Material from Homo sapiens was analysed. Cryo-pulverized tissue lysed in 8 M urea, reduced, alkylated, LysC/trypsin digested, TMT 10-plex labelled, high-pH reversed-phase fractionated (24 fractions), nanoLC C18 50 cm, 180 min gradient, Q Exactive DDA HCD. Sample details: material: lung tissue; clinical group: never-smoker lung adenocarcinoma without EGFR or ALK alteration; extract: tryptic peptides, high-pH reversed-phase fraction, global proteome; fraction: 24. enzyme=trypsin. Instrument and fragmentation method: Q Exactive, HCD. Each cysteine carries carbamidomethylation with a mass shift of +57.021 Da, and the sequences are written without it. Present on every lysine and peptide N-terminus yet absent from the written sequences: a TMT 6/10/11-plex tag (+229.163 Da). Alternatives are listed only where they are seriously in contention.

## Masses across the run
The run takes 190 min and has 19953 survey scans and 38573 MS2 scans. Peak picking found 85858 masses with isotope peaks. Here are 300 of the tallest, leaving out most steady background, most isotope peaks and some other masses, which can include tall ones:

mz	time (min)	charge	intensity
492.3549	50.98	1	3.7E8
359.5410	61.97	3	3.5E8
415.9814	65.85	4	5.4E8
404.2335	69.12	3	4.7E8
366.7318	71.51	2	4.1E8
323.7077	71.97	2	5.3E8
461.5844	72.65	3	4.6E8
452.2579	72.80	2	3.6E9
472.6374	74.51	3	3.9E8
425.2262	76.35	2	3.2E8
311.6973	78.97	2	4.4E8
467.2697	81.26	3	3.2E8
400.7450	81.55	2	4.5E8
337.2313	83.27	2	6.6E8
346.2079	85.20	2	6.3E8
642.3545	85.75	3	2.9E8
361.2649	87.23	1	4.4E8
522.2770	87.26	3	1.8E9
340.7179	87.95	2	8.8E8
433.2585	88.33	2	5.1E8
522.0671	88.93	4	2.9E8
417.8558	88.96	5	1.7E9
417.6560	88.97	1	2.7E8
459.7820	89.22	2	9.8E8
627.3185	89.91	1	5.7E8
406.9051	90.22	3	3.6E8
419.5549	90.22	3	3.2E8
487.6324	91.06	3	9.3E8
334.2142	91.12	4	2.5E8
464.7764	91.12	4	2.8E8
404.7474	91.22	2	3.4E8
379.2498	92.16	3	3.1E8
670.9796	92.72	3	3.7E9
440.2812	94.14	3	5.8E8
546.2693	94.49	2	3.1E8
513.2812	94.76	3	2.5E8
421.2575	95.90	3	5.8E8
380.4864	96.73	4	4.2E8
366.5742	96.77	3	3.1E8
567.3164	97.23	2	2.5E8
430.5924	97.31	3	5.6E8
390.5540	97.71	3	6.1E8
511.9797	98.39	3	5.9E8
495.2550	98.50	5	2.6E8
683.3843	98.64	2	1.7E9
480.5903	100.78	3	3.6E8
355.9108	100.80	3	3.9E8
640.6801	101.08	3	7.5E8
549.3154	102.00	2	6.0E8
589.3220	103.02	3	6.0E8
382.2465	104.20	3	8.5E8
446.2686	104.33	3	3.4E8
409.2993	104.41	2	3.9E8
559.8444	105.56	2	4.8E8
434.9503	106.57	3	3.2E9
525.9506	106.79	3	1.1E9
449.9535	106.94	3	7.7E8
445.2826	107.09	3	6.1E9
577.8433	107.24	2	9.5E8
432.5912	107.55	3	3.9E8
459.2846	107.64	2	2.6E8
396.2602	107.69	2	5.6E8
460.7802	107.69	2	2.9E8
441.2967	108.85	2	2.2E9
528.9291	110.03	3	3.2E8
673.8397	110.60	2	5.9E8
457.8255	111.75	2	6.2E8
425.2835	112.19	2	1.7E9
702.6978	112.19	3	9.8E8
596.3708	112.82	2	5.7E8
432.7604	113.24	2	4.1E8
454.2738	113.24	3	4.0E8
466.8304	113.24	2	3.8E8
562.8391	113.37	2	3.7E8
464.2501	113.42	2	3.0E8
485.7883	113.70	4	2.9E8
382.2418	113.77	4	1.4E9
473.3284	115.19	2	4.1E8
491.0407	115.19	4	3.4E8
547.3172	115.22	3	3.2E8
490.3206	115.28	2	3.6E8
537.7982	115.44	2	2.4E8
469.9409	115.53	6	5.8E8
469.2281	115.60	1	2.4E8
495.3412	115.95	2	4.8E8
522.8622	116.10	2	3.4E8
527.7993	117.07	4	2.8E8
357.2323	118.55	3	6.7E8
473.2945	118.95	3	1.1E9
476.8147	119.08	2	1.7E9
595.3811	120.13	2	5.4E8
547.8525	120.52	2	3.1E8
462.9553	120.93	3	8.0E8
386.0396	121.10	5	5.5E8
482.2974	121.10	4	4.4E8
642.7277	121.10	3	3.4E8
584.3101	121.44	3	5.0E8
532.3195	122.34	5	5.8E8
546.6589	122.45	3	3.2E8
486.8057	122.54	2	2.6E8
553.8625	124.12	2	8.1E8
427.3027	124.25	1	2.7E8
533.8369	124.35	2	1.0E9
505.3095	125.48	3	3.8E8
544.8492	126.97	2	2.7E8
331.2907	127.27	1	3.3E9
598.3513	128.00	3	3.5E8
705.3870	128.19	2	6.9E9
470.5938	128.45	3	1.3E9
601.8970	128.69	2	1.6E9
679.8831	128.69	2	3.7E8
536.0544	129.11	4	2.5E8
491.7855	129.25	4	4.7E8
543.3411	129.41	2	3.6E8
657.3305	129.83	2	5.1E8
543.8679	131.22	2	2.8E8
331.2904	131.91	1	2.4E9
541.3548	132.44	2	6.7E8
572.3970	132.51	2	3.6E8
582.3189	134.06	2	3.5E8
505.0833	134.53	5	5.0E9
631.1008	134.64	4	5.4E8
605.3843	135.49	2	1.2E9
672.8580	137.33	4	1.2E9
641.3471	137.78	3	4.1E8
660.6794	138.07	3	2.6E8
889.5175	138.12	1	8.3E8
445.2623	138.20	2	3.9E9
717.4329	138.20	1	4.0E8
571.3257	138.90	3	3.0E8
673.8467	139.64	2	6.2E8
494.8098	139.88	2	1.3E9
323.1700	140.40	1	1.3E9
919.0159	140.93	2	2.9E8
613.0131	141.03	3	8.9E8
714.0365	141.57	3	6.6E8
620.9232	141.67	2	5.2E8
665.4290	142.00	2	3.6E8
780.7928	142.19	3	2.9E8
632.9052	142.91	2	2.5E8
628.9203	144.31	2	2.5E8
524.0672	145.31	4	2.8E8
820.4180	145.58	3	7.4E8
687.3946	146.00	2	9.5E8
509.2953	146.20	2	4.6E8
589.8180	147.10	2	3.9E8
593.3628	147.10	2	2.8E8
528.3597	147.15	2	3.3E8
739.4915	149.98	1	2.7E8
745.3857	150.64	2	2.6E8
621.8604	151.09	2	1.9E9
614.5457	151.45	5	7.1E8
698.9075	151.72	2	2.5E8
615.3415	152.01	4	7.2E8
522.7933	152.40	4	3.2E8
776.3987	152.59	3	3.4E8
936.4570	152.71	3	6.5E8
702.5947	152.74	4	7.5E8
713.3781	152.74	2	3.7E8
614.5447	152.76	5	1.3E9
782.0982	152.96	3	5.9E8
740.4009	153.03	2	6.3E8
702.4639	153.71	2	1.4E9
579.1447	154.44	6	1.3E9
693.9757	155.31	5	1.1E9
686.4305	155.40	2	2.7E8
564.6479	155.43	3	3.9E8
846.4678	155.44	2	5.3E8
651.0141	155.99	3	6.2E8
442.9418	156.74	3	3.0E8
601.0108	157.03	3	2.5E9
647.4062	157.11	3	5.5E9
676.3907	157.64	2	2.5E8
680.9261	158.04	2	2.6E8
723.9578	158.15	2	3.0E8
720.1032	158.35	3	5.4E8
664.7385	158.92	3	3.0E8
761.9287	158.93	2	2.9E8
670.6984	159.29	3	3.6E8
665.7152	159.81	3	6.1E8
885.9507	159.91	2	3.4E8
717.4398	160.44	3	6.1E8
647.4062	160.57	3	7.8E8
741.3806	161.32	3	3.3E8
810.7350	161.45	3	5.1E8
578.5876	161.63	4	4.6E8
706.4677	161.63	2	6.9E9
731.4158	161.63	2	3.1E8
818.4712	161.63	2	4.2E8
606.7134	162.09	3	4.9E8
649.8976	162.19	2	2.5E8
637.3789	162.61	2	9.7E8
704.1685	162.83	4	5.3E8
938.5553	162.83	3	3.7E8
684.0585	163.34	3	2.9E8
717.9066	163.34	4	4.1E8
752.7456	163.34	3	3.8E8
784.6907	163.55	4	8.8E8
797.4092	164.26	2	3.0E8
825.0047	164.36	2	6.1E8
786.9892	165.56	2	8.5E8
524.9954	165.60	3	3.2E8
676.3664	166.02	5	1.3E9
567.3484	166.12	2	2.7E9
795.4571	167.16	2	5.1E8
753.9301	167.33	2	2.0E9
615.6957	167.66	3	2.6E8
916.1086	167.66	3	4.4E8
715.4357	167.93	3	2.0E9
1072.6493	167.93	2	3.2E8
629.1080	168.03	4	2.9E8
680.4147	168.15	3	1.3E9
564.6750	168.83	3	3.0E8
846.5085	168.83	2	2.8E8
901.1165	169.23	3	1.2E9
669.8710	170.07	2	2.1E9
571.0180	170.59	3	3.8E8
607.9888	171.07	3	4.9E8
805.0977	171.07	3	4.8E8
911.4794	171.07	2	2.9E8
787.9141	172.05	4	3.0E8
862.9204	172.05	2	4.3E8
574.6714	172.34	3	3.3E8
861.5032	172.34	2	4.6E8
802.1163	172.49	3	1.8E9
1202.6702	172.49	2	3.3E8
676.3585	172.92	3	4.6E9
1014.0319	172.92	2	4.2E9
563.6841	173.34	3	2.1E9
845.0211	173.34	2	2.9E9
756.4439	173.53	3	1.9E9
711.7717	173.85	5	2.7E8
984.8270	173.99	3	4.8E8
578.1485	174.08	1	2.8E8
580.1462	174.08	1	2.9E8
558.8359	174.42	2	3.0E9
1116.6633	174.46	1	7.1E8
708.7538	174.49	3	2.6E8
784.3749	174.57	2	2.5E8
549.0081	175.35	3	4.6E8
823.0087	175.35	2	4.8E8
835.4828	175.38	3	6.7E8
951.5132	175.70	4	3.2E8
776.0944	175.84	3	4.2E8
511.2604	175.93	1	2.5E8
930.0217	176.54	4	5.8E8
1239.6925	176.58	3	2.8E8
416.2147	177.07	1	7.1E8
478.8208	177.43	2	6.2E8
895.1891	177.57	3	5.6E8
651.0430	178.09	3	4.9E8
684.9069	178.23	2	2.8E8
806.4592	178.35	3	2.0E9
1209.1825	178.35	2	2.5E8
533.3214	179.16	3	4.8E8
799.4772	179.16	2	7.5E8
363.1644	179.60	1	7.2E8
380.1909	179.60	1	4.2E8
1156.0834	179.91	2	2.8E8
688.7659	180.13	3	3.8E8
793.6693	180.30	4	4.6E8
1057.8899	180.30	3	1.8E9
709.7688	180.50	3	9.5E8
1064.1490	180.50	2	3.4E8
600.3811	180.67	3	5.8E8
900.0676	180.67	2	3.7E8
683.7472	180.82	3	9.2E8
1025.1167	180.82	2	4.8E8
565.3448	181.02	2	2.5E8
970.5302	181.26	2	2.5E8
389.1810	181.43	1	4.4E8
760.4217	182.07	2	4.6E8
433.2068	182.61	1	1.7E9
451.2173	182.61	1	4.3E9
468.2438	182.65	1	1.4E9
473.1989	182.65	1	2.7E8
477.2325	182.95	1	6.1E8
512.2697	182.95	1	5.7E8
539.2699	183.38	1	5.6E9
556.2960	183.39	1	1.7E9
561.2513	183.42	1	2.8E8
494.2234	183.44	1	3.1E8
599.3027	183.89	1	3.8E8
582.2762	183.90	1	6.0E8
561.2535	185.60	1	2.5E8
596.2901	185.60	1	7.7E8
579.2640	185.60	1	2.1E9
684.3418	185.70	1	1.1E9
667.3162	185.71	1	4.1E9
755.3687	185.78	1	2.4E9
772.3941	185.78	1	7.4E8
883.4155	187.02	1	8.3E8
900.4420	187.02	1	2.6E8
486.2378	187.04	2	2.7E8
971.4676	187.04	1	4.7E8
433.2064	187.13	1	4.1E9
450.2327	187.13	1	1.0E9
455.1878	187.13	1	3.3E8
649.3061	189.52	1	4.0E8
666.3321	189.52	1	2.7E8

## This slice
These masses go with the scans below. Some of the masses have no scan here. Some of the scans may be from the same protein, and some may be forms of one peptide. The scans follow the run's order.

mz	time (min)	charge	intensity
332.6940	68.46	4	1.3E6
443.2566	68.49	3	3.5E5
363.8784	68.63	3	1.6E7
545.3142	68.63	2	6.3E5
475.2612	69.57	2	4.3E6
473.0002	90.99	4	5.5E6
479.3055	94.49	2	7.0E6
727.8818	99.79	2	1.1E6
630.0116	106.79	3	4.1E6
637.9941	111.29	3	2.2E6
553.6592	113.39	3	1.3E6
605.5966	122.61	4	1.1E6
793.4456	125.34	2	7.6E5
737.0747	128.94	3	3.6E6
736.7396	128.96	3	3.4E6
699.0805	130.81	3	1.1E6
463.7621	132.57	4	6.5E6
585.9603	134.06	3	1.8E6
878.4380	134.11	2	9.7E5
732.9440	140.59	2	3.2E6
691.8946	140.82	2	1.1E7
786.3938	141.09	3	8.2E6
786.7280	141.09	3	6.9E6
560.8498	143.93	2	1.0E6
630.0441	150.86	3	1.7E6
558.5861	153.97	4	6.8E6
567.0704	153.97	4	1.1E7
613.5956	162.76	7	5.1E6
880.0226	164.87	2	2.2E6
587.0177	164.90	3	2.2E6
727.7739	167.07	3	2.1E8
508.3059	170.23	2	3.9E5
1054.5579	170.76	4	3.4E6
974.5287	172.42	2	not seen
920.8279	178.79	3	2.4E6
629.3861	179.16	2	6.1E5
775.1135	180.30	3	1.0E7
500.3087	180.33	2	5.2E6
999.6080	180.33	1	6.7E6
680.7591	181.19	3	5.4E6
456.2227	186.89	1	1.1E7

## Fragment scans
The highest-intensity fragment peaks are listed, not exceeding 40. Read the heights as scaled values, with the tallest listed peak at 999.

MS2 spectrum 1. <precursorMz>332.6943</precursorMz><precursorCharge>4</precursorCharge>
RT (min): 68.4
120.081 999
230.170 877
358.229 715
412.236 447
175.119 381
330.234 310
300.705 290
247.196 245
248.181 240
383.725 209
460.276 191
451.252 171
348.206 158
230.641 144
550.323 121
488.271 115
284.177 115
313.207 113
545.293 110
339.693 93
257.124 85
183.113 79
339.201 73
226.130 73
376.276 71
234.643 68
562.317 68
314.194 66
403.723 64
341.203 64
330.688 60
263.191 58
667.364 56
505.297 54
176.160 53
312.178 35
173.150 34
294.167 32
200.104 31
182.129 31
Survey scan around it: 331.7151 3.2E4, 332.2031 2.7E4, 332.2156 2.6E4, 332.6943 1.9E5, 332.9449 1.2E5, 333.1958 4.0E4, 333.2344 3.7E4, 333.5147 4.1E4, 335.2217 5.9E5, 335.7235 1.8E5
Peptide call: QFGAQVHRR - confident
Marked peaks:
175.119: y1
234.643: y3 2+
284.177: y4 2+
348.206: y5 2+
383.725: y6 2+
412.236: y7 2+
358.229: b1
505.297: b2
562.317: b3
313.207: y2-H2O
314.194: y2-NH3
451.252: y3-NH3
226.130: y3-NH3 2+
550.323: y4-NH3
339.693: y5-NH3 2+
403.723: y7-NH3 2+
488.271: b2-NH3
545.293: b3-NH3
330.234: a1
200.104: int(AQ)
257.124: int(GAQ)
294.167: int(HR)
120.081: Imm-F
230.170: cleaved tag

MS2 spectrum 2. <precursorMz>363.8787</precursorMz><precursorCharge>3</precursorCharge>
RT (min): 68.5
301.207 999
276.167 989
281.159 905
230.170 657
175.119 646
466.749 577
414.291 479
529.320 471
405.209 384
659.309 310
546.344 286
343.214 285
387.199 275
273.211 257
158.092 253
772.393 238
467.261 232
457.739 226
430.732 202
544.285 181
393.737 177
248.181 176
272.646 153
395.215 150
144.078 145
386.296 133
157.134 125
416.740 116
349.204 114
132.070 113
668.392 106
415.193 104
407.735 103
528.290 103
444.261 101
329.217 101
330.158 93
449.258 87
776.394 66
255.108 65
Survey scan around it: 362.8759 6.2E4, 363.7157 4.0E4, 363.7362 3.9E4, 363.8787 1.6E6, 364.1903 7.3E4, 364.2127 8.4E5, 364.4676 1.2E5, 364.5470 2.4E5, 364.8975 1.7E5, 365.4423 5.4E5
Peptide call: ALDRETR - probable
Marked peaks:
175.119: y1
276.167: y2
405.209: y3
281.159: y4 2+
395.215: y6 2+
301.207: b1
414.291: b2
529.320: b3
343.214: b4 2+
407.735: b5 2+
158.092: y1-NH3
387.199: y3-H2O
544.285: y4-NH3
272.646: y4-NH3 2+
659.309: y5-NH3
330.158: y5-NH3 2+
772.393: y6-NH3
668.392: b4-NH3
449.258: b6-H2O 2+
273.211: a1
386.296: a2
230.170: cleaved tag

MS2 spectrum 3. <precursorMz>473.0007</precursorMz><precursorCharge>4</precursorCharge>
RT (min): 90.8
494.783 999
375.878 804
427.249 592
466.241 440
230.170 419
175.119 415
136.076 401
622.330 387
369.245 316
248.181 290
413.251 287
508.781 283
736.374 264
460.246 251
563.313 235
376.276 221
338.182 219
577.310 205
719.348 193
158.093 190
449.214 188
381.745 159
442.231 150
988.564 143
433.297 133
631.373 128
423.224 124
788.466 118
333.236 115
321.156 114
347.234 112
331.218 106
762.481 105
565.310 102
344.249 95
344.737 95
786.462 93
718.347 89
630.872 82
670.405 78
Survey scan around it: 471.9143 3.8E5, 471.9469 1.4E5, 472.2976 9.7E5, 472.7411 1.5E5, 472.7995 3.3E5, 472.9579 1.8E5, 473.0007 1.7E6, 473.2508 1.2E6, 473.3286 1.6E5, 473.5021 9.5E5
Peptide call: RPPLCYHNGVQYR - confident
Marked peaks:
175.119: y1
338.182: y2
466.241: y3
565.310: y4
622.330: y5
736.374: y6
347.234: b4 2+
427.249: b5 2+
508.781: b6 2+
577.310: b7 2+
423.224: b8 3+
442.231: b9 3+
158.093: y1-NH3
321.156: y2-NH3
449.214: y3-NH3
719.348: y6-NH3
136.076: Imm-Y
230.170: cleaved tag

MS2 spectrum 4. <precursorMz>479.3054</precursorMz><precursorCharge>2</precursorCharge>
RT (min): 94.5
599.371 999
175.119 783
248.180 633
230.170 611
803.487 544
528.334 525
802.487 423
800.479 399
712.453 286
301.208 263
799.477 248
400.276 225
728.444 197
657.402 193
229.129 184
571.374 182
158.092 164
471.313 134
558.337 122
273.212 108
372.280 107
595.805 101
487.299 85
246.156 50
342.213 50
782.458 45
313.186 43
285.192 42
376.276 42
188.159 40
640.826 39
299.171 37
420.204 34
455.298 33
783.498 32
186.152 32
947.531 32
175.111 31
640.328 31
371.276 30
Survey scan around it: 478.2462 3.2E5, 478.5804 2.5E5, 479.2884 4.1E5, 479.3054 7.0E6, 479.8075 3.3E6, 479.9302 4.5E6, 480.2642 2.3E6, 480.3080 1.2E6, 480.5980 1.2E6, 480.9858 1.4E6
Peptide call: AVAGAIAR - confident
Marked peaks:
175.119: y1
246.156: y2
487.299: y5
558.337: y6
657.402: y7
301.208: b1
400.276: b2
471.313: b3
528.334: b4
599.371: b5
712.453: b6
783.498: b7
158.092: y1-NH3
229.129: y2-NH3
342.213: y3-NH3
273.212: a1
372.280: a2
571.374: a5
299.171: int(VAGA)
313.186: int(AGAI)
230.170: cleaved tag

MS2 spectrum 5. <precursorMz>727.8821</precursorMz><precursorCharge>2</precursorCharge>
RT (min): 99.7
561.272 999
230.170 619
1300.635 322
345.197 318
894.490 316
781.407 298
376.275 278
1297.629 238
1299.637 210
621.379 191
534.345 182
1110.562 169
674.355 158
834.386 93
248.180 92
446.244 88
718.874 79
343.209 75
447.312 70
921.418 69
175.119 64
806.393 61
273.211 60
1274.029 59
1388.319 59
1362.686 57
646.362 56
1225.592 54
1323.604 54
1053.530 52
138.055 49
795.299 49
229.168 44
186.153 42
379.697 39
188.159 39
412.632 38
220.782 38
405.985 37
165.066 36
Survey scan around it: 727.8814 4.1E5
Peptide call: DTDICSSAK - confident
Marked peaks:
376.275: y1
447.312: y2
534.345: y3
621.379: y4
781.407: y5
894.490: y6
1110.562: y8
345.197: b1
446.244: b2
561.272: b3
674.355: b4
834.386: b5
921.418: b6
646.362: a4
806.393: a5
718.874: p-H2O 2+
230.170: cleaved tag

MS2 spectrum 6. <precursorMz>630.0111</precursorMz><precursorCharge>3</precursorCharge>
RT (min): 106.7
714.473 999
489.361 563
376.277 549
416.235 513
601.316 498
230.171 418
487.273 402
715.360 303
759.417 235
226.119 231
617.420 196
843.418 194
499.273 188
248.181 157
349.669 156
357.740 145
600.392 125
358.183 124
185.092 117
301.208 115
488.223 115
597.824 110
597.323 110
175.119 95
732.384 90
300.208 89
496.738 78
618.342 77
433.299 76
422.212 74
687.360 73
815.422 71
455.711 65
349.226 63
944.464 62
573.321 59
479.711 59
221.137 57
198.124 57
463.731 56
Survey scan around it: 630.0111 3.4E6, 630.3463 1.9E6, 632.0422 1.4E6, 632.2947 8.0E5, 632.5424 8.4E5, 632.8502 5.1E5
Peptide call: ADANNQTTEPQLK - confident
Marked peaks:
376.277: y1
489.361: y2
617.420: y3
714.473: y4
357.740: y4 2+
301.208: b1
416.235: b2
487.273: b3
601.316: b4
715.360: b5
843.418: b6
944.464: b7
600.392: y3-NH3
349.226: y4-NH3 2+
573.321: a4
687.360: a5
815.422: a6
198.124: int(PQ-CO)
226.119: int(PQ)
230.171: cleaved tag

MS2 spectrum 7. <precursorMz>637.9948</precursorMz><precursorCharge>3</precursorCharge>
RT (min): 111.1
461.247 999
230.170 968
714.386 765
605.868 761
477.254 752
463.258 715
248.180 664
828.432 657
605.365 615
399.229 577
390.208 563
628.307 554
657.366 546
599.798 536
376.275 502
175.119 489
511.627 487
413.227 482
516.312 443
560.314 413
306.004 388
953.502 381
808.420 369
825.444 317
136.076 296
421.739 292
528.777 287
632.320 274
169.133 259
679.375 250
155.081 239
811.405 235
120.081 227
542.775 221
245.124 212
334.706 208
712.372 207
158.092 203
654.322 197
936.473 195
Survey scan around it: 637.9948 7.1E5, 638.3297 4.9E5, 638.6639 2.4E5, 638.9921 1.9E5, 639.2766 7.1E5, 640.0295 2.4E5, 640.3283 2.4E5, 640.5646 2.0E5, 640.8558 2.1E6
Peptide call: RFYEQMNGPVAGASR - confident
Marked peaks:
175.119: y1
390.208: y4
461.247: y5
560.314: y6
657.366: y7
714.386: y8
828.432: y9
825.444: b4
413.227: b4 2+
953.502: b5
477.254: b5 2+
542.775: b6 2+
599.798: b7 2+
628.307: b8 2+
158.092: y1-NH3
245.124: y2-NH3
811.405: y9-NH3
516.312: b2-NH3
679.375: b3-NH3
808.420: b4-NH3
936.473: b5-NH3
632.320: p-NH3 3+
155.081: int(GP)
120.081: Imm-F
136.076: Imm-Y
230.170: cleaved tag

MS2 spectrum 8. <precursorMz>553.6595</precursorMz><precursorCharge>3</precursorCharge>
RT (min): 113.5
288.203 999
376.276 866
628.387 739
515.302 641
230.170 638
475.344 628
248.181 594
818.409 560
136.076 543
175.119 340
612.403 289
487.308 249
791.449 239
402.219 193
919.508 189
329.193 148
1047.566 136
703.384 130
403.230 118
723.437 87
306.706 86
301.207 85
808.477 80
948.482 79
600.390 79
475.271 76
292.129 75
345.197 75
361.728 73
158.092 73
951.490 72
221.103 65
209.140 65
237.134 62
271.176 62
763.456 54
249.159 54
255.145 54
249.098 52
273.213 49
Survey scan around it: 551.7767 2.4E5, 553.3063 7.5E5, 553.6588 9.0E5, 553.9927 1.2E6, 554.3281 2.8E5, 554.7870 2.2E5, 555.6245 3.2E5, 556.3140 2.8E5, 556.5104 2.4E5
Peptide call: DGILYQQHVK - confident
Marked peaks:
376.276: y1
475.344: y2
612.403: y3
306.706: y3 2+
345.197: b1
402.219: b2
515.302: b3
628.387: b4
791.449: b5
919.508: b6
1047.566: b7
723.437: y4-NH3
487.308: a3
600.390: a4
763.456: a5
209.140: int(HV-CO)
237.134: int(HV)
292.129: int(YQ)
136.076: Imm-Y
230.170: cleaved tag

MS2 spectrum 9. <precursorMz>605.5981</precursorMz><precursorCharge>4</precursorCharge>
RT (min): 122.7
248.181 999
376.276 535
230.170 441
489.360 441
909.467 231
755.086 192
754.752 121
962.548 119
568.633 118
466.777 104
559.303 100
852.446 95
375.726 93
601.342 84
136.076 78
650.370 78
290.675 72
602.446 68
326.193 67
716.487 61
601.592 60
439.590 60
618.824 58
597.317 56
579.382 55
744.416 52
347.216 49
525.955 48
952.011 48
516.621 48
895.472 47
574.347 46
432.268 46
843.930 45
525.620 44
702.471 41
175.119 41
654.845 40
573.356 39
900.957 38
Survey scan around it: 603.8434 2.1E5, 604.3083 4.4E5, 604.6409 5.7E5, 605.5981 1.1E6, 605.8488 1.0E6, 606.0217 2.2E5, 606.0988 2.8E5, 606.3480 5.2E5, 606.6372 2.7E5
Peptide call: SKEEIRDEEENIIK - confident
Marked peaks:
376.276: y1
489.360: y2
602.446: y3
716.487: y4
744.416: y10 2+
466.777: b4 2+
439.590: b7 3+
525.620: b9 3+
852.446: b10 2+
568.633: b10 3+
909.467: b11 2+
650.370: b7-NH3 2+
843.930: b10-NH3 2+
900.957: b11-NH3 2+
601.342: p-NH3 4+
230.170: cleaved tag
525.955: b9 3+ 13C
601.592: p-NH3 4+ 13C

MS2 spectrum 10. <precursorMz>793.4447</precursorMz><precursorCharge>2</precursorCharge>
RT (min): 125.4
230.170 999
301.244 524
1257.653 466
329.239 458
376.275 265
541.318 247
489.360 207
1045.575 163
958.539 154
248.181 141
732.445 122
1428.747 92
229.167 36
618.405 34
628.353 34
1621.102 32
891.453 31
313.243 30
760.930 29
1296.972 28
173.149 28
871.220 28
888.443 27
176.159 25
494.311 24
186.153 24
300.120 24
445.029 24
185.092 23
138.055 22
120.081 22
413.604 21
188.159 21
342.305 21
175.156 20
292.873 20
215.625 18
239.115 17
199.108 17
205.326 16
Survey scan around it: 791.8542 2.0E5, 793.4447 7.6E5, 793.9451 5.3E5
Peptide call: VPDSPENELK - confident
Marked peaks:
376.275: y1
489.360: y2
618.405: y3
732.445: y4
958.539: y6
1045.575: y7
1257.653: y9
329.239: b1
541.318: b3
628.353: b4
301.244: a1
185.092: int(SP)
300.120: int(PDS)
230.170: cleaved tag

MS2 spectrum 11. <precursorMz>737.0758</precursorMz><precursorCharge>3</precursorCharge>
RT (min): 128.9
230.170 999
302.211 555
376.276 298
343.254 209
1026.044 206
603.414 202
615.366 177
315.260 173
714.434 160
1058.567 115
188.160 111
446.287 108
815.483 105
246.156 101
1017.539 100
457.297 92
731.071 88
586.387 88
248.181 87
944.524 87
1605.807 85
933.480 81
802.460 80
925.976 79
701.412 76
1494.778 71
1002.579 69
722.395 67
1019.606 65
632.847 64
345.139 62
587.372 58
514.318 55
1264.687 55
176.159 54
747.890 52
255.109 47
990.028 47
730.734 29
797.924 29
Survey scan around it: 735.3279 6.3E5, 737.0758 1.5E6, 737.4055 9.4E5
Peptide call: INGTVTENMSLTDARK as its M+1 isotope - confident
Marked peaks:
376.276: y1
603.414: y3
302.211: y3 2+
1019.606: y7
1264.687: y9
632.847: y9 2+
1494.778: y11
747.890: y11 2+
933.480: y15 2+
343.254: b1
457.297: b2
514.318: b3
615.366: b4
714.434: b5
815.483: b6
944.524: b7
1058.567: b8
1605.807: b13
586.387: y3-NH3
701.412: y4-NH3
802.460: y5-NH3
1002.579: y7-NH3
315.260: a1
587.372: a4
730.734: p-H2O 3+
731.071: p-NH3 3+
345.139: int(TEN)
230.170: cleaved tag

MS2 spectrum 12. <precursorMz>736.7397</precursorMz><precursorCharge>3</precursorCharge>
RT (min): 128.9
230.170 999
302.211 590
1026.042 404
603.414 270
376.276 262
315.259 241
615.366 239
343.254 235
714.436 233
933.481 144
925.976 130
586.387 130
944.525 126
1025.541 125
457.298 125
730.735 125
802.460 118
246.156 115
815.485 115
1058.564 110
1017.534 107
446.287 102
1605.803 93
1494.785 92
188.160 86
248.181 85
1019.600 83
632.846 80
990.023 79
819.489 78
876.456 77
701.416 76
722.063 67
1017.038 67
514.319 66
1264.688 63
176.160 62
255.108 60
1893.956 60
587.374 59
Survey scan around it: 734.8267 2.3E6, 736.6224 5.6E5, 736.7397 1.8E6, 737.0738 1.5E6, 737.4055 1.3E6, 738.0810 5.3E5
Peptide call: INGTVTENMSLTDARK - confident
Marked peaks:
376.276: y1
603.414: y3
302.211: y3 2+
819.489: y5
1019.600: y7
1264.688: y9
632.846: y9 2+
1494.785: y11
876.456: y14 2+
933.481: y15 2+
343.254: b1
457.298: b2
514.319: b3
615.366: b4
714.436: b5
815.485: b6
944.525: b7
1058.564: b8
1605.803: b13
586.387: y3-NH3
701.416: y4-NH3
802.460: y5-NH3
315.259: a1
587.374: a4
730.735: p-H2O 3+
230.170: cleaved tag

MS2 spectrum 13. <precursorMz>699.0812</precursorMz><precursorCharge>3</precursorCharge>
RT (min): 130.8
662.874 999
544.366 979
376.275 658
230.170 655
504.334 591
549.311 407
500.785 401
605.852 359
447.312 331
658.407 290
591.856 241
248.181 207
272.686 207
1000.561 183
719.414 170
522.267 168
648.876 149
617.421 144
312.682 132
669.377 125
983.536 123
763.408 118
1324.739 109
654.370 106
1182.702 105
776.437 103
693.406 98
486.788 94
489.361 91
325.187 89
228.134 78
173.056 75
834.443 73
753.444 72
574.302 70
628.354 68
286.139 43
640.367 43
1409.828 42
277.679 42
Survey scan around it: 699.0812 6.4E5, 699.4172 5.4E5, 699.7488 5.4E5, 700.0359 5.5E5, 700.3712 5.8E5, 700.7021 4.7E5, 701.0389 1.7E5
Peptide call: GVREVTEPLNLNPAK - confident
Marked peaks:
376.275: y1
447.312: y2
544.366: y3
272.686: y3 2+
658.407: y4
1000.561: b7
500.785: b7 2+
549.311: b8 2+
605.852: b9 2+
1324.739: b10
662.874: b10 2+
719.414: b11 2+
776.437: b12 2+
654.370: b4-NH3
753.444: b5-NH3
983.536: b7-NH3
693.406: p-NH3 3+
228.134: int(LN)
325.187: int(PLN)
230.170: cleaved tag

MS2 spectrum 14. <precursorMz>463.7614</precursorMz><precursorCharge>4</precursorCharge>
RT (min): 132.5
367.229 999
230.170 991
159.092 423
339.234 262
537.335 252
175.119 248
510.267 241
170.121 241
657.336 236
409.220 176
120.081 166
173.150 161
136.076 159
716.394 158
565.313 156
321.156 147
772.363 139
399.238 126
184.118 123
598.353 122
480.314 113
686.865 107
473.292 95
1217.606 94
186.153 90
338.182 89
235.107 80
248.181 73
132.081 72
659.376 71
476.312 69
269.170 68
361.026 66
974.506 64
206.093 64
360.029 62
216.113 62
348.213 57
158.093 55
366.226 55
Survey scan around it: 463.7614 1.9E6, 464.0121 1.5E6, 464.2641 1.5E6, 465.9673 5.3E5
Peptide call: HIGWKDFTAYR - confident
Marked peaks:
175.119: y1
338.182: y2
409.220: y3
510.267: y4
657.336: y5
772.363: y6
565.313: y7 2+
686.865: y9 2+
367.229: b1
184.118: b1 2+
480.314: b2
537.335: b3
269.170: b3 2+
598.353: b6 2+
399.238: b6 3+
158.093: y1-NH3
321.156: y2-NH3
339.234: a1
235.107: int(AY)
473.292: int(KD)
659.376: int(WKD)
716.394: int(GWKD)
120.081: Imm-F
136.076: Imm-Y
159.092: Imm-W
230.170: cleaved tag

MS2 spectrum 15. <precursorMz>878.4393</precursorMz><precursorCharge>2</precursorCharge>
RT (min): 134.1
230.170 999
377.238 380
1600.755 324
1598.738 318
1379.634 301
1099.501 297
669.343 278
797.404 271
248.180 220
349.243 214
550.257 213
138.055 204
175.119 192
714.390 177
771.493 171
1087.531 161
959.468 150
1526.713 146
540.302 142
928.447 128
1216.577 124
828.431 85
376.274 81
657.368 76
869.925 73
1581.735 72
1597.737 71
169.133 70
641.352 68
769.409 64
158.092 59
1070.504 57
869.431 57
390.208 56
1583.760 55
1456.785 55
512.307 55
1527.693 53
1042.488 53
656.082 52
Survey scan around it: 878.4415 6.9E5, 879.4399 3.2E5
Compared with scan 7, this peptide measures about 156.10 Da lighter. The peaks in common include scan 7's y1, y4, y7, y8 and y9. Moved by the same mass: that scan's b4 to 669.343 (b3 here), b5 to 797.404 (b4 here).
Peptide call: FYEQMNGPVAGASR - confident
Marked peaks:
175.119: y1
390.208: y4
657.368: y7
714.390: y8
828.431: y9
959.468: y10
1087.531: y11
1216.577: y12
1379.634: y13
377.238: b1
540.302: b2
669.343: b3
797.404: b4
928.447: b5
1042.488: b6
1099.501: b7
158.092: y1-NH3
1070.504: y11-NH3
349.243: a1
512.307: a2
641.352: a3
769.409: a4
869.431: p-H2O 2+
869.925: p-NH3 2+
230.170: cleaved tag

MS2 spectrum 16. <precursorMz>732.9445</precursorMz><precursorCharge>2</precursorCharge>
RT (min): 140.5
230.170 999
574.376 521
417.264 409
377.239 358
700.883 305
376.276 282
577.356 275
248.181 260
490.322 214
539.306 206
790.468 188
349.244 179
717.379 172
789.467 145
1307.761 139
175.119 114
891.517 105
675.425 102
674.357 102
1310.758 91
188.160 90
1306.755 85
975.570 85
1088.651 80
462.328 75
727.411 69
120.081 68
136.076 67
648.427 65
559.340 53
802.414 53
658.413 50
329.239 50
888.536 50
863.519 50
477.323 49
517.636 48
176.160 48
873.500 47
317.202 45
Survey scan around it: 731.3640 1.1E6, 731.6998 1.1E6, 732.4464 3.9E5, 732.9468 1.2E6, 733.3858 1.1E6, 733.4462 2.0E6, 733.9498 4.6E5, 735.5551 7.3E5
Peptide call: FISVNTPTK - confident
Marked peaks:
376.276: y1
477.323: y2
574.376: y3
675.425: y4
789.467: y5
888.536: y6
975.570: y7
1088.651: y8
377.239: b1
490.322: b2
577.356: b3
790.468: b5
891.517: b6
559.340: b3-H2O
658.413: b4-H2O
873.500: b6-H2O
349.244: a1
462.328: a2
863.519: a6
120.081: Imm-F
230.170: cleaved tag

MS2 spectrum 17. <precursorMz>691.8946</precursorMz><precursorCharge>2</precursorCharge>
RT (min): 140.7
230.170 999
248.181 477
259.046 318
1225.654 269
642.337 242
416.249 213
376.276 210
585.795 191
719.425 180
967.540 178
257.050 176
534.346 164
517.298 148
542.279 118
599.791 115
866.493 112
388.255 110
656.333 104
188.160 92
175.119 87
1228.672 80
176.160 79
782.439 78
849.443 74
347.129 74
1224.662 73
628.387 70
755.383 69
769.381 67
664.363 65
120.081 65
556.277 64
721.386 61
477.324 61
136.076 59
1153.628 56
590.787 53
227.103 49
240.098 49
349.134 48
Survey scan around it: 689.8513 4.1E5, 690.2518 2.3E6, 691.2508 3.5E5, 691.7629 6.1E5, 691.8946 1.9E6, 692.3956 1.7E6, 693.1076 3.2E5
Peptide call: WTFGQGTK - confident
Marked peaks:
376.276: y1
477.324: y2
534.346: y3
719.425: y5
866.493: y6
967.540: y7
416.249: b1
517.298: b2
664.363: b3
721.386: b4
849.443: b5
388.255: a1
120.081: Imm-F
230.170: cleaved tag

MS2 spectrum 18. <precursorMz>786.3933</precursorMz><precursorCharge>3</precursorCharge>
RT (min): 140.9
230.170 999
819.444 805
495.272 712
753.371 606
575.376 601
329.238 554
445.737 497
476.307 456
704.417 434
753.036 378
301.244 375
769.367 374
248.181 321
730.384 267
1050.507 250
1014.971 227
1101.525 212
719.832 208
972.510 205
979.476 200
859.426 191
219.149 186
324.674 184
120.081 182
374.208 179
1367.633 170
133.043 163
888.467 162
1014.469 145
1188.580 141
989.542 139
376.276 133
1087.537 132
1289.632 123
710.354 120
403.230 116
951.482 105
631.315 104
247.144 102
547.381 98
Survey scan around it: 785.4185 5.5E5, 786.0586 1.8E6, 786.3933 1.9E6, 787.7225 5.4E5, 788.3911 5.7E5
Peptide call: VFVEDCATTDLESTRREV as its M+1 isotope - confident
Marked peaks:
403.230: y3
374.208: y6 2+
989.542: y8
495.272: y8 2+
769.367: y13 2+
1014.469: y17 2+
329.238: b1
476.307: b2
575.376: b3
704.417: b4
819.444: b5
979.476: b6
1050.507: b7
1367.633: b10
730.384: y6-NH3
859.426: y7-NH3
972.510: y8-NH3
1087.537: y9-NH3
1188.580: y10-NH3
1289.632: y11-NH3
301.244: a1
547.381: a3
951.482: a6
219.149: int(FV-CO)
247.144: int(FV)
120.081: Imm-F
133.043: Imm-C(cam)
230.170: cleaved tag
1014.971: y17 2+ 13C

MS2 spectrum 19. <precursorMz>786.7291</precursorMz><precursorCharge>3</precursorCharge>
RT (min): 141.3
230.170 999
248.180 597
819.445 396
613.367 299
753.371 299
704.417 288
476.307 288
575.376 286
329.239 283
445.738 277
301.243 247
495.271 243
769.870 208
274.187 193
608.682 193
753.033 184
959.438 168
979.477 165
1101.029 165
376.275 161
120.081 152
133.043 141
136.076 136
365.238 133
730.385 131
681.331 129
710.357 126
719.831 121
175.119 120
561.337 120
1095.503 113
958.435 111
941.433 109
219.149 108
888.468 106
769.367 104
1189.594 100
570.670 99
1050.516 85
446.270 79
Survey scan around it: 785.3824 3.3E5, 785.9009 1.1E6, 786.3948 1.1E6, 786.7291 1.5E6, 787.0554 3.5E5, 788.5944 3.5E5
Peptide call: VFVEDCATTDLESTRREV as its M+2 isotope - probable
Marked peaks:
495.271: y8 2+
769.367: y13 2+
329.239: b1
476.307: b2
575.376: b3
704.417: b4
819.445: b5
979.477: b6
1050.516: b7
730.385: y6-NH3
301.243: a1
120.081: Imm-F
133.043: Imm-C(cam)
230.170: cleaved tag
769.870: y13 2+ 13C

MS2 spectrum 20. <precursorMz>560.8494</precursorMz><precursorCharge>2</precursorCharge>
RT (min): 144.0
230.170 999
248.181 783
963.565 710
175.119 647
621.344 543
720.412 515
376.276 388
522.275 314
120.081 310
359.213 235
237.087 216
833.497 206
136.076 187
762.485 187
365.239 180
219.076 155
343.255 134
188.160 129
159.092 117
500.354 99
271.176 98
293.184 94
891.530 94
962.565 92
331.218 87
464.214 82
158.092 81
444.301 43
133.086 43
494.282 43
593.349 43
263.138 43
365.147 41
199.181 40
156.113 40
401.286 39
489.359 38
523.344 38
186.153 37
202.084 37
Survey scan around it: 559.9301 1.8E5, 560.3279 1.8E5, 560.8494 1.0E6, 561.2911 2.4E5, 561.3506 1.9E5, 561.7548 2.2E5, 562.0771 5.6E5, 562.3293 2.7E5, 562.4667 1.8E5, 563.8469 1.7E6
Peptide call: EYVVLIR - confident
Marked peaks:
175.119: y1
401.286: y3
500.354: y4
762.485: y6
359.213: b1
522.275: b2
621.344: b3
720.412: b4
833.497: b5
158.092: y1-NH3
271.176: y2-NH3
331.218: a1
494.282: a2
593.349: a3
263.138: int(YV)
136.076: Imm-Y
230.170: cleaved tag

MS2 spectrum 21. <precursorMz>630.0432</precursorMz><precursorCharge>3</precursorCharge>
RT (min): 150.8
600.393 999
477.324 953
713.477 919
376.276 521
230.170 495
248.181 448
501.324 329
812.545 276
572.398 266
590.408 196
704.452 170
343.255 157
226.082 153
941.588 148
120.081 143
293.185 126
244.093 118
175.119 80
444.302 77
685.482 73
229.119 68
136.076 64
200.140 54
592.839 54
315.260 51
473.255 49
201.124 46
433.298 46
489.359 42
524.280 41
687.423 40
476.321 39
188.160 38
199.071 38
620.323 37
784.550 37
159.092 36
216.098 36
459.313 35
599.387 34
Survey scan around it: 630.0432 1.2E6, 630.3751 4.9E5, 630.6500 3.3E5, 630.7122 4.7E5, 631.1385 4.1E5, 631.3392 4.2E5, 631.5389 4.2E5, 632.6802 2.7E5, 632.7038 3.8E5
Peptide call: LTGVIVENENITK - confident
Marked peaks:
376.276: y1
477.324: y2
590.408: y3
704.452: y4
343.255: b1
444.302: b2
501.324: b3
600.393: b4
713.477: b5
812.545: b6
941.588: b7
459.313: y2-H2O
572.398: y3-H2O
687.423: y4-NH3
315.260: a1
685.482: a5
784.550: a6
201.124: int(VE-CO)
216.098: int(EN-CO)
226.082: int(EN-H2O)
229.119: int(VE)
244.093: int(EN)
230.170: cleaved tag

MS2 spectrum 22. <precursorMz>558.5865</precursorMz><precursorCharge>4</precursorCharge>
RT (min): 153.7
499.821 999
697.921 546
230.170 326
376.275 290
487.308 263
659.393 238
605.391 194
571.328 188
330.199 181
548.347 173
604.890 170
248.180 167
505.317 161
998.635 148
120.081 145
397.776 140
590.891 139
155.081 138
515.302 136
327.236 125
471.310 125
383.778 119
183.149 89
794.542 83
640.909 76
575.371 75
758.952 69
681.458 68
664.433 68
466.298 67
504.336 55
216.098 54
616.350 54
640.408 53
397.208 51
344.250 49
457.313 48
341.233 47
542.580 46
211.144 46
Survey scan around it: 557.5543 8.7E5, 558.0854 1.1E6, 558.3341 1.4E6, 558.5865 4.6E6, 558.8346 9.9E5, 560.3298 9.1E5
Peptide call: RPVVLFGPIADIAM[Oxidation]EK as its M+1 isotope - probable
Marked peaks:
376.275: y1
505.317: y2
681.458: b4
341.233: b4 2+
794.542: b5
397.776: b5 2+
471.310: b6 2+
998.635: b7
499.821: b7 2+
548.347: b8 2+
604.890: b9 2+
640.408: b10 2+
697.921: b11 2+
487.308: y2-H2O
659.393: y4-CH4SO
466.298: b2-NH3
664.433: b4-NH3
155.081: int(GP)
183.149: int(PI-CO)
211.144: int(PI)
397.208: int(PIAD)
120.081: Imm-F
230.170: cleaved tag
605.391: b9 2+ 13C
640.909: b10 2+ 13C

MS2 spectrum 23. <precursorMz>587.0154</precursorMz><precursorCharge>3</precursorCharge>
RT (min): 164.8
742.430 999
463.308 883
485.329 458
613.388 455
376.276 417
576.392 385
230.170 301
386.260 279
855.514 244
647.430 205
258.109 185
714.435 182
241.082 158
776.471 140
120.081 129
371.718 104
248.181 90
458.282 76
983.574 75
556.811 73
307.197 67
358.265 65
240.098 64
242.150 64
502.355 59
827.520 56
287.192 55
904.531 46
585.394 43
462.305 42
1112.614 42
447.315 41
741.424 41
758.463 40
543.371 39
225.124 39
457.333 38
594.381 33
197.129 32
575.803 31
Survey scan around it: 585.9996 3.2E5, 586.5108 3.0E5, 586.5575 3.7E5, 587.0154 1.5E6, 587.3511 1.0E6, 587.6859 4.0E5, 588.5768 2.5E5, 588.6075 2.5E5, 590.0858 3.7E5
Peptide call: GVVQELQQ[Deamidated]AISK - confident
Marked peaks:
376.276: y1
463.308: y2
576.392: y3
647.430: y4
776.471: y5
904.531: y6
287.192: b1
386.260: b2
485.329: b3
613.388: b4
742.430: b5
855.514: b6
983.574: b7
1112.614: b8
758.463: y5-H2O
358.265: a2
457.333: a3
585.394: a4
714.435: a5
827.520: a6
240.098: int(QE-H2O)
242.150: int(LQ)
258.109: int(QE)
230.170: cleaved tag

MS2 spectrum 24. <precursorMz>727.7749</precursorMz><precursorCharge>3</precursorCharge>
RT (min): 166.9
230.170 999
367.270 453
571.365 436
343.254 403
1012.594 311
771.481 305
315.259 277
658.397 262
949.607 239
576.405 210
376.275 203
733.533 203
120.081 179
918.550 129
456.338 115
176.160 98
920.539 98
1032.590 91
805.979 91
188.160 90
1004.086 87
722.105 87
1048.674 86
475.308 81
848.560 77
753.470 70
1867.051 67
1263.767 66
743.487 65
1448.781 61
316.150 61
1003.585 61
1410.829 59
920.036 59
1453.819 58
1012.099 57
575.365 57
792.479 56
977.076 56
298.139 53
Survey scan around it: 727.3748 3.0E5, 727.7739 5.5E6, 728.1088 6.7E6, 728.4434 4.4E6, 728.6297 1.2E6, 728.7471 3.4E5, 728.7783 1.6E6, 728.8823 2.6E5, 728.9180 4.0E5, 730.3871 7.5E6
Peptide call: IIDSLFNTVTDKK - confident
Marked peaks:
376.275: y1
733.533: y2
367.270: y2 2+
848.560: y3
949.607: y4
475.308: y4 2+
1048.674: y5
575.365: y6 2+
1263.767: y7
1410.829: y8
805.979: y10 2+
920.036: y12 2+
343.254: b1
456.338: b2
571.365: b3
658.397: b4
771.481: b5
918.550: b6
1032.590: b7
1448.781: b11
753.470: b5-H2O
315.259: a1
743.487: a5
722.105: p-NH3 3+
298.139: int(IDS-H2O)
316.150: int(IDS)
120.081: Imm-F
230.170: cleaved tag
920.539: y12 2+ 13C

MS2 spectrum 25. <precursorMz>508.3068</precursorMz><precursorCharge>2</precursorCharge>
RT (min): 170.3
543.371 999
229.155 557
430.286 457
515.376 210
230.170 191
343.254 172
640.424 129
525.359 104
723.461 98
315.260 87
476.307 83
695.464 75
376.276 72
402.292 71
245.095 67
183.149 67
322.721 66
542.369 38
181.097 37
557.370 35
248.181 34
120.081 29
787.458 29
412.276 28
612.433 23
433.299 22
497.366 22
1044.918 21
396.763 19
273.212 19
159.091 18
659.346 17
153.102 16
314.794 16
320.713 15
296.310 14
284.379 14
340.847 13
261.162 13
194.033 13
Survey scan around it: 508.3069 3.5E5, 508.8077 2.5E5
Peptide call: LSLPM[Oxidation]PI - confident
Marked peaks:
229.155: y2
343.254: b1
430.286: b2
543.371: b3
640.424: b4
787.458: b5
412.276: b2-H2O
525.359: b3-H2O
723.461: b5-CH4SO
315.260: a1
402.292: a2
515.376: a3
476.307: p-CH4SO 2+
245.095: int(PM[Oxidation])
230.170: cleaved tag

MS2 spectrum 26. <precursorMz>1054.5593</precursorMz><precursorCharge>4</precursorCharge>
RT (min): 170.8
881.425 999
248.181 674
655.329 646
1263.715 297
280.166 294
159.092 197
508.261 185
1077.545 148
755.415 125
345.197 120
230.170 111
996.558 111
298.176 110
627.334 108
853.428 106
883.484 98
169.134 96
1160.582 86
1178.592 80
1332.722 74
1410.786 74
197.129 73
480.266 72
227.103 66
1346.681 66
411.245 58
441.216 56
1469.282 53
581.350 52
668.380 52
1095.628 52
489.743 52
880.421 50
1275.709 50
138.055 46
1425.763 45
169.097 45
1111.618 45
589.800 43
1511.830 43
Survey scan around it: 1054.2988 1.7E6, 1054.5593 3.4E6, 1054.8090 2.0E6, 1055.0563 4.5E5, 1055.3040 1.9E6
Peptide call: no confident match

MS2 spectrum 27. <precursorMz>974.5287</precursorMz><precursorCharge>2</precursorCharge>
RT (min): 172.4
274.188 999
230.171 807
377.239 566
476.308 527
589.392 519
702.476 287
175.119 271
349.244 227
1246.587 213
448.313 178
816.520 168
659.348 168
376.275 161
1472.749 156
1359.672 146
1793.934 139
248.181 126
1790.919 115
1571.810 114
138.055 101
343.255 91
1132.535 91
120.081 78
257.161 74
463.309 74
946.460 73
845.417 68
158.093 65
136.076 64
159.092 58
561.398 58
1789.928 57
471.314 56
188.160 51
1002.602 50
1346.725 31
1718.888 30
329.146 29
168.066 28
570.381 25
Peptide call: FVLINWTGEGVNDVR - confident
Marked peaks:
175.119: y1
274.188: y2
659.348: y6
845.417: y8
946.460: y9
1132.535: y10
1246.587: y11
1359.672: y12
1472.749: y13
1571.810: y14
377.239: b1
476.308: b2
589.392: b3
702.476: b4
816.520: b5
1002.602: b6
1346.725: b10
158.093: y1-NH3
257.161: y2-NH3
349.244: a1
448.313: a2
561.398: a3
329.146: int(VND)
120.081: Imm-F
159.092: Imm-W
230.171: cleaved tag

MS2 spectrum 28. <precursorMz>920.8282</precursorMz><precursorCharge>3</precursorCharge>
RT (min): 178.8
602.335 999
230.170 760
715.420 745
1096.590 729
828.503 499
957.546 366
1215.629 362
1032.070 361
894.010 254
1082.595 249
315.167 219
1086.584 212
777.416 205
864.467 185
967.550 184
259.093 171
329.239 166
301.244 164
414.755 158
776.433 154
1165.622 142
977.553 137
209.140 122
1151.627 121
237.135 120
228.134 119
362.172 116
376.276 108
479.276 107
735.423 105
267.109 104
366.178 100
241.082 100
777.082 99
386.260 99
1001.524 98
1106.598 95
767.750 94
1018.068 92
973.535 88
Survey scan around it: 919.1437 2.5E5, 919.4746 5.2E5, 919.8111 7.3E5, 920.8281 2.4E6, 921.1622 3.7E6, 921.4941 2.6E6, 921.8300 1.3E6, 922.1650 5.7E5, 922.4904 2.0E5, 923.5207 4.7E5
Peptide call: VGTDLLEEEITKFEEHVQSV - confident
Marked peaks:
329.239: b1
386.260: b2
602.335: b4
715.420: b5
828.503: b6
957.546: b7
1086.584: b8
1215.629: b9
894.010: b12 2+
967.550: b13 2+
1032.070: b14 2+
1096.590: b15 2+
315.167: y3-H2O
301.244: a1
209.140: int(HV-CO)
228.134: int(VQ)
237.135: int(HV)
241.082: int(EE-H2O)
259.093: int(EE)
267.109: int(EH)
366.178: int(EHV)
735.423: int(TKFE)
230.170: cleaved tag

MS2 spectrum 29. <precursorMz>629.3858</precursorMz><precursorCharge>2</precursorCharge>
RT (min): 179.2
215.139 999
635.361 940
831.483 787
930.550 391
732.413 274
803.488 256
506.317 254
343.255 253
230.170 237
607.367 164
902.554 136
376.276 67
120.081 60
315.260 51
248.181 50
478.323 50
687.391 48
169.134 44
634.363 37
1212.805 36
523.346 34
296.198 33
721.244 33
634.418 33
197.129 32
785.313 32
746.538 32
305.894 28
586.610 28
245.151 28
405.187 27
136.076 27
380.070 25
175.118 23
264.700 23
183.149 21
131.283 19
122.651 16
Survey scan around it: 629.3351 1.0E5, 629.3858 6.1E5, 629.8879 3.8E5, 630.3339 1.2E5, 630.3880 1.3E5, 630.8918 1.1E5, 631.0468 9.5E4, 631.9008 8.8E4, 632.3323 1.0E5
Peptide call: LYEPVVIPV - confident
Marked peaks:
215.139: y2
343.255: b1
506.317: b2
635.361: b3
732.413: b4
831.483: b5
930.550: b6
197.129: y2-H2O
315.260: a1
478.323: a2
607.367: a3
803.488: a5
902.554: a6
296.198: int(PVV)
136.076: Imm-Y
230.170: cleaved tag

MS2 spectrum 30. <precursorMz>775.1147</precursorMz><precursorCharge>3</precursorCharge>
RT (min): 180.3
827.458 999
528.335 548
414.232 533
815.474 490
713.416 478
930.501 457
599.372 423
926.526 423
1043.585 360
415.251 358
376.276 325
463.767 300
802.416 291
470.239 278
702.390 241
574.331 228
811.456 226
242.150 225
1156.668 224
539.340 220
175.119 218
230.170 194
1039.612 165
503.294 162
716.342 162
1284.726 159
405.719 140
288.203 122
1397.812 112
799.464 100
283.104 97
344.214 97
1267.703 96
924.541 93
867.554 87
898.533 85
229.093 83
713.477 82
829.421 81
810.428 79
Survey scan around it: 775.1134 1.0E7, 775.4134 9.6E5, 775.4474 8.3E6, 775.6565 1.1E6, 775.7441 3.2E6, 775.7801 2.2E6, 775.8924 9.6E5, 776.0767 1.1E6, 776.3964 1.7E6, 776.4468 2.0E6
Peptide call: NALANNVLQLLDIQASQLR - confident
Marked peaks:
175.119: y1
288.203: y2
503.294: y4
574.331: y5
702.390: y6
815.474: y7
930.501: y8
1043.585: y9
1156.668: y10
1284.726: y11
1397.812: y12
344.214: b1
415.251: b2
528.335: b3
599.372: b4
713.416: b5
827.458: b6
926.526: b7
1039.612: b8
1267.703: y11-NH3
810.428: b6-NH3
799.464: a6
898.533: a7
229.093: int(NN)
242.150: int(LQ)
230.170: cleaved tag

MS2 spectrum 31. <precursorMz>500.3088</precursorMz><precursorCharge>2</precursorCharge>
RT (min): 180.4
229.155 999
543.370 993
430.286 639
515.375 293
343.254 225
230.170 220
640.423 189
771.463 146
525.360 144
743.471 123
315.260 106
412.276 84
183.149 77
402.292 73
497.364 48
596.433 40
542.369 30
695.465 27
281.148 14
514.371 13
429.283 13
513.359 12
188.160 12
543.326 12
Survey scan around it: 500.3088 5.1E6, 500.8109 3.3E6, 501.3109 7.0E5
Against scan 25, this peptide measures about 16.00 Da lighter. Shared peaks include scan 25's b1, b2, b3, b4 and y2. Moved by the same mass: scan 25's b5 to 771.463.
Peptide call: LSLPMPI - confident
Marked peaks:
229.155: y2
343.254: b1
430.286: b2
543.370: b3
640.423: b4
771.463: b5
412.276: b2-H2O
525.360: b3-H2O
315.260: a1
402.292: a2
515.375: a3
743.471: a5
230.170: cleaved tag

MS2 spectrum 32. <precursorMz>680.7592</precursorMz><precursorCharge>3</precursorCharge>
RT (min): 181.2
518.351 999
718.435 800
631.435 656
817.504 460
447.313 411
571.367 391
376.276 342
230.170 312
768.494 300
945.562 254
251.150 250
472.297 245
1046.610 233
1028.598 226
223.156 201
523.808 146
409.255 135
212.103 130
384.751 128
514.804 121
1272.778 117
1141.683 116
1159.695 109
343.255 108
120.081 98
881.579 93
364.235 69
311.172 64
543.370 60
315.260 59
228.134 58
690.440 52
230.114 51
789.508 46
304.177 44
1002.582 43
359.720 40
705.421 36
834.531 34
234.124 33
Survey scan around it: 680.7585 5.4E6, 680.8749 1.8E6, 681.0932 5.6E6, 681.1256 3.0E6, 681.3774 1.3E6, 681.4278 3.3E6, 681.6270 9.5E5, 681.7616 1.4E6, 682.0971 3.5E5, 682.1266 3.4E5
Peptide call: IEVFVQTLLHLAAK - confident
Marked peaks:
376.276: y1
447.313: y2
518.351: y3
631.435: y4
768.494: y5
384.751: y5 2+
881.579: y6
343.255: b1
472.297: b2
571.367: b3
718.435: b4
817.504: b5
945.562: b6
1046.610: b7
1159.695: b8
1272.778: b9
705.421: b10 2+
1028.598: b7-H2O
1141.683: b8-H2O
315.260: a1
543.370: a3
690.440: a4
789.508: a5
212.103: int(QT-H2O)
223.156: int(LH-CO)
228.134: int(VQ)
230.114: int(QT)
251.150: int(LH)
364.235: int(LLH)
120.081: Imm-F
230.170: cleaved tag

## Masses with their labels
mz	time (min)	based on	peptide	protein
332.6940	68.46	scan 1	QFGAQVHRR	CMAS
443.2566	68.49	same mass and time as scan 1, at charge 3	QFGAQVHRR	CMAS
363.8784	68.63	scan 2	ALDRETR	CDH17 (or a close relative)
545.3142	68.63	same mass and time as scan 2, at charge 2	ALDRETR	CDH17 (or a close relative)
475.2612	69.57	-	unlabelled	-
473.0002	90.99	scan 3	RPPLCYHNGVQYR	THBS1
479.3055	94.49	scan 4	AVAGAIAR	DOK3
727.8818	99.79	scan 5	DTDICSSAK	BOD1L1
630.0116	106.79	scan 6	ADANNQTTEPQLK	NCF2
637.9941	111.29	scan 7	RFYEQMNGPVAGASR	EEF1D
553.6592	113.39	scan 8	DGILYQQHVK	DOK3
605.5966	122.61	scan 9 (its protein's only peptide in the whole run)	SKEEIRDEEENIIK	DNAJC25 (rests on one peptide)
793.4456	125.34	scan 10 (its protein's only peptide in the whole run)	VPDSPENELK	PATJ (rests on one peptide)
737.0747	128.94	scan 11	INGTVTENMSLTDARK as its M+1 isotope	TJP2
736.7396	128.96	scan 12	INGTVTENMSLTDARK	TJP2
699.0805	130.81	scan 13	GVREVTEPLNLNPAK	CMAS
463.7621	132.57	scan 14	HIGWKDFTAYR	THBS1
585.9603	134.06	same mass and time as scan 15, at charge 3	FYEQMNGPVAGASR	EEF1D
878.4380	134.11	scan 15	FYEQMNGPVAGASR	EEF1D
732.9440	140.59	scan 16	FISVNTPTK	UGDH
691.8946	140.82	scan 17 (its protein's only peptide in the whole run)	WTFGQGTK	IGKJ1 (rests on one peptide)
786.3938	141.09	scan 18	VFVEDCATTDLESTRREV as its M+1 isotope	NCF2
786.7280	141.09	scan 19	VFVEDCATTDLESTRREV as its M+2 isotope	NCF2
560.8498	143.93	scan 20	EYVVLIR	CDH17
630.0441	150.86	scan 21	LTGVIVENENITK	BOD1L1
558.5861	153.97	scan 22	RPVVLFGPIADIAM[Oxidation]EK as its M+1 isotope	TJP2
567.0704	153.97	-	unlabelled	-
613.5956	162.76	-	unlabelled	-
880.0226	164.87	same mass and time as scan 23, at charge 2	GVVQELQQ[Deamidated]AISK	EEF1D
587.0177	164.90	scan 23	GVVQELQQ[Deamidated]AISK	EEF1D
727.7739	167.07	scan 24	IIDSLFNTVTDKK	UGDH
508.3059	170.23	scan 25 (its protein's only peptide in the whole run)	LSLPM[Oxidation]PI	KDELR3 (rests on one peptide)
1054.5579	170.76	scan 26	unlabelled	-
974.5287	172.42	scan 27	FVLINWTGEGVNDVR	DBNL
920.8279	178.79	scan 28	VGTDLLEEEITKFEEHVQSV	EEF1D
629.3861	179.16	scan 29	LYEPVVIPV	NCF2
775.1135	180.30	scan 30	NALANNVLQLLDIQASQLR	ABI1
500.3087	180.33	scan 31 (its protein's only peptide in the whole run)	LSLPMPI	KDELR3 (rests on one peptide)
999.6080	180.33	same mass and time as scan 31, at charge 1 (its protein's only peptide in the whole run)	LSLPMPI	KDELR3 (rests on one peptide)
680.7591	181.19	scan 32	IEVFVQTLLHLAAK	NCBP1
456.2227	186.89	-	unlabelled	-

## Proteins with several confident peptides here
- Scans 1 and 13: 2 peptides of N-acylneuraminate cytidylyltransferase (CMAS, Q8NFW8). These scans cover residues 103-111 and 186-200 of its 434 residues.
- Scans 2 and 20: 2 peptides of Cadherin-17 (CDH17, Q12864). These scans cover residues 83-89 and 739-745 of its 832 residues. 1 of the peptides could also come from a close relative.
- Scans 3 and 14: 2 peptides of Thrombospondin-1 (THBS1, P07996). These scans cover residues 314-326 and 1099-1109 of its 1170 residues.
- Scans 4 and 8: 2 peptides of Docking protein 3 (DOK3, Q7L591). These scans cover residues 66-75 and 302-309 of its 496 residues.
- Scans 5 and 21: 2 peptides of Biorientation of chromosomes in cell division protein 1-like 1 (BOD1L1, Q8NFC6). These scans cover residues 1390-1402 and 1943-1951 of its 3051 residues.
- Scans 6, 18, 19 and 29: 3 peptides of Neutrophil cytosol factor 2 (NCF2, P19878). These scans cover residues 171-179, 445-457 and 509-526 of its 526 residues.
- Scans 7, 15, 23 and 28: 4 peptides of Elongation factor 1-delta (EEF1D, P29692). These scans cover residues 24-38, 96-107 and 254-273 of its 281 residues.
- Scans 11, 12 and 22: 2 peptides of Tight junction protein 2 (TJP2, Q9UDY2). These scans cover residues 353-368 and 731-746 of its 1190 residues.
- Scans 16 and 24: 2 peptides of UDP-glucose 6-dehydrogenase (UGDH, O60701). These scans cover residues 86-94 and 318-330 of its 494 residues.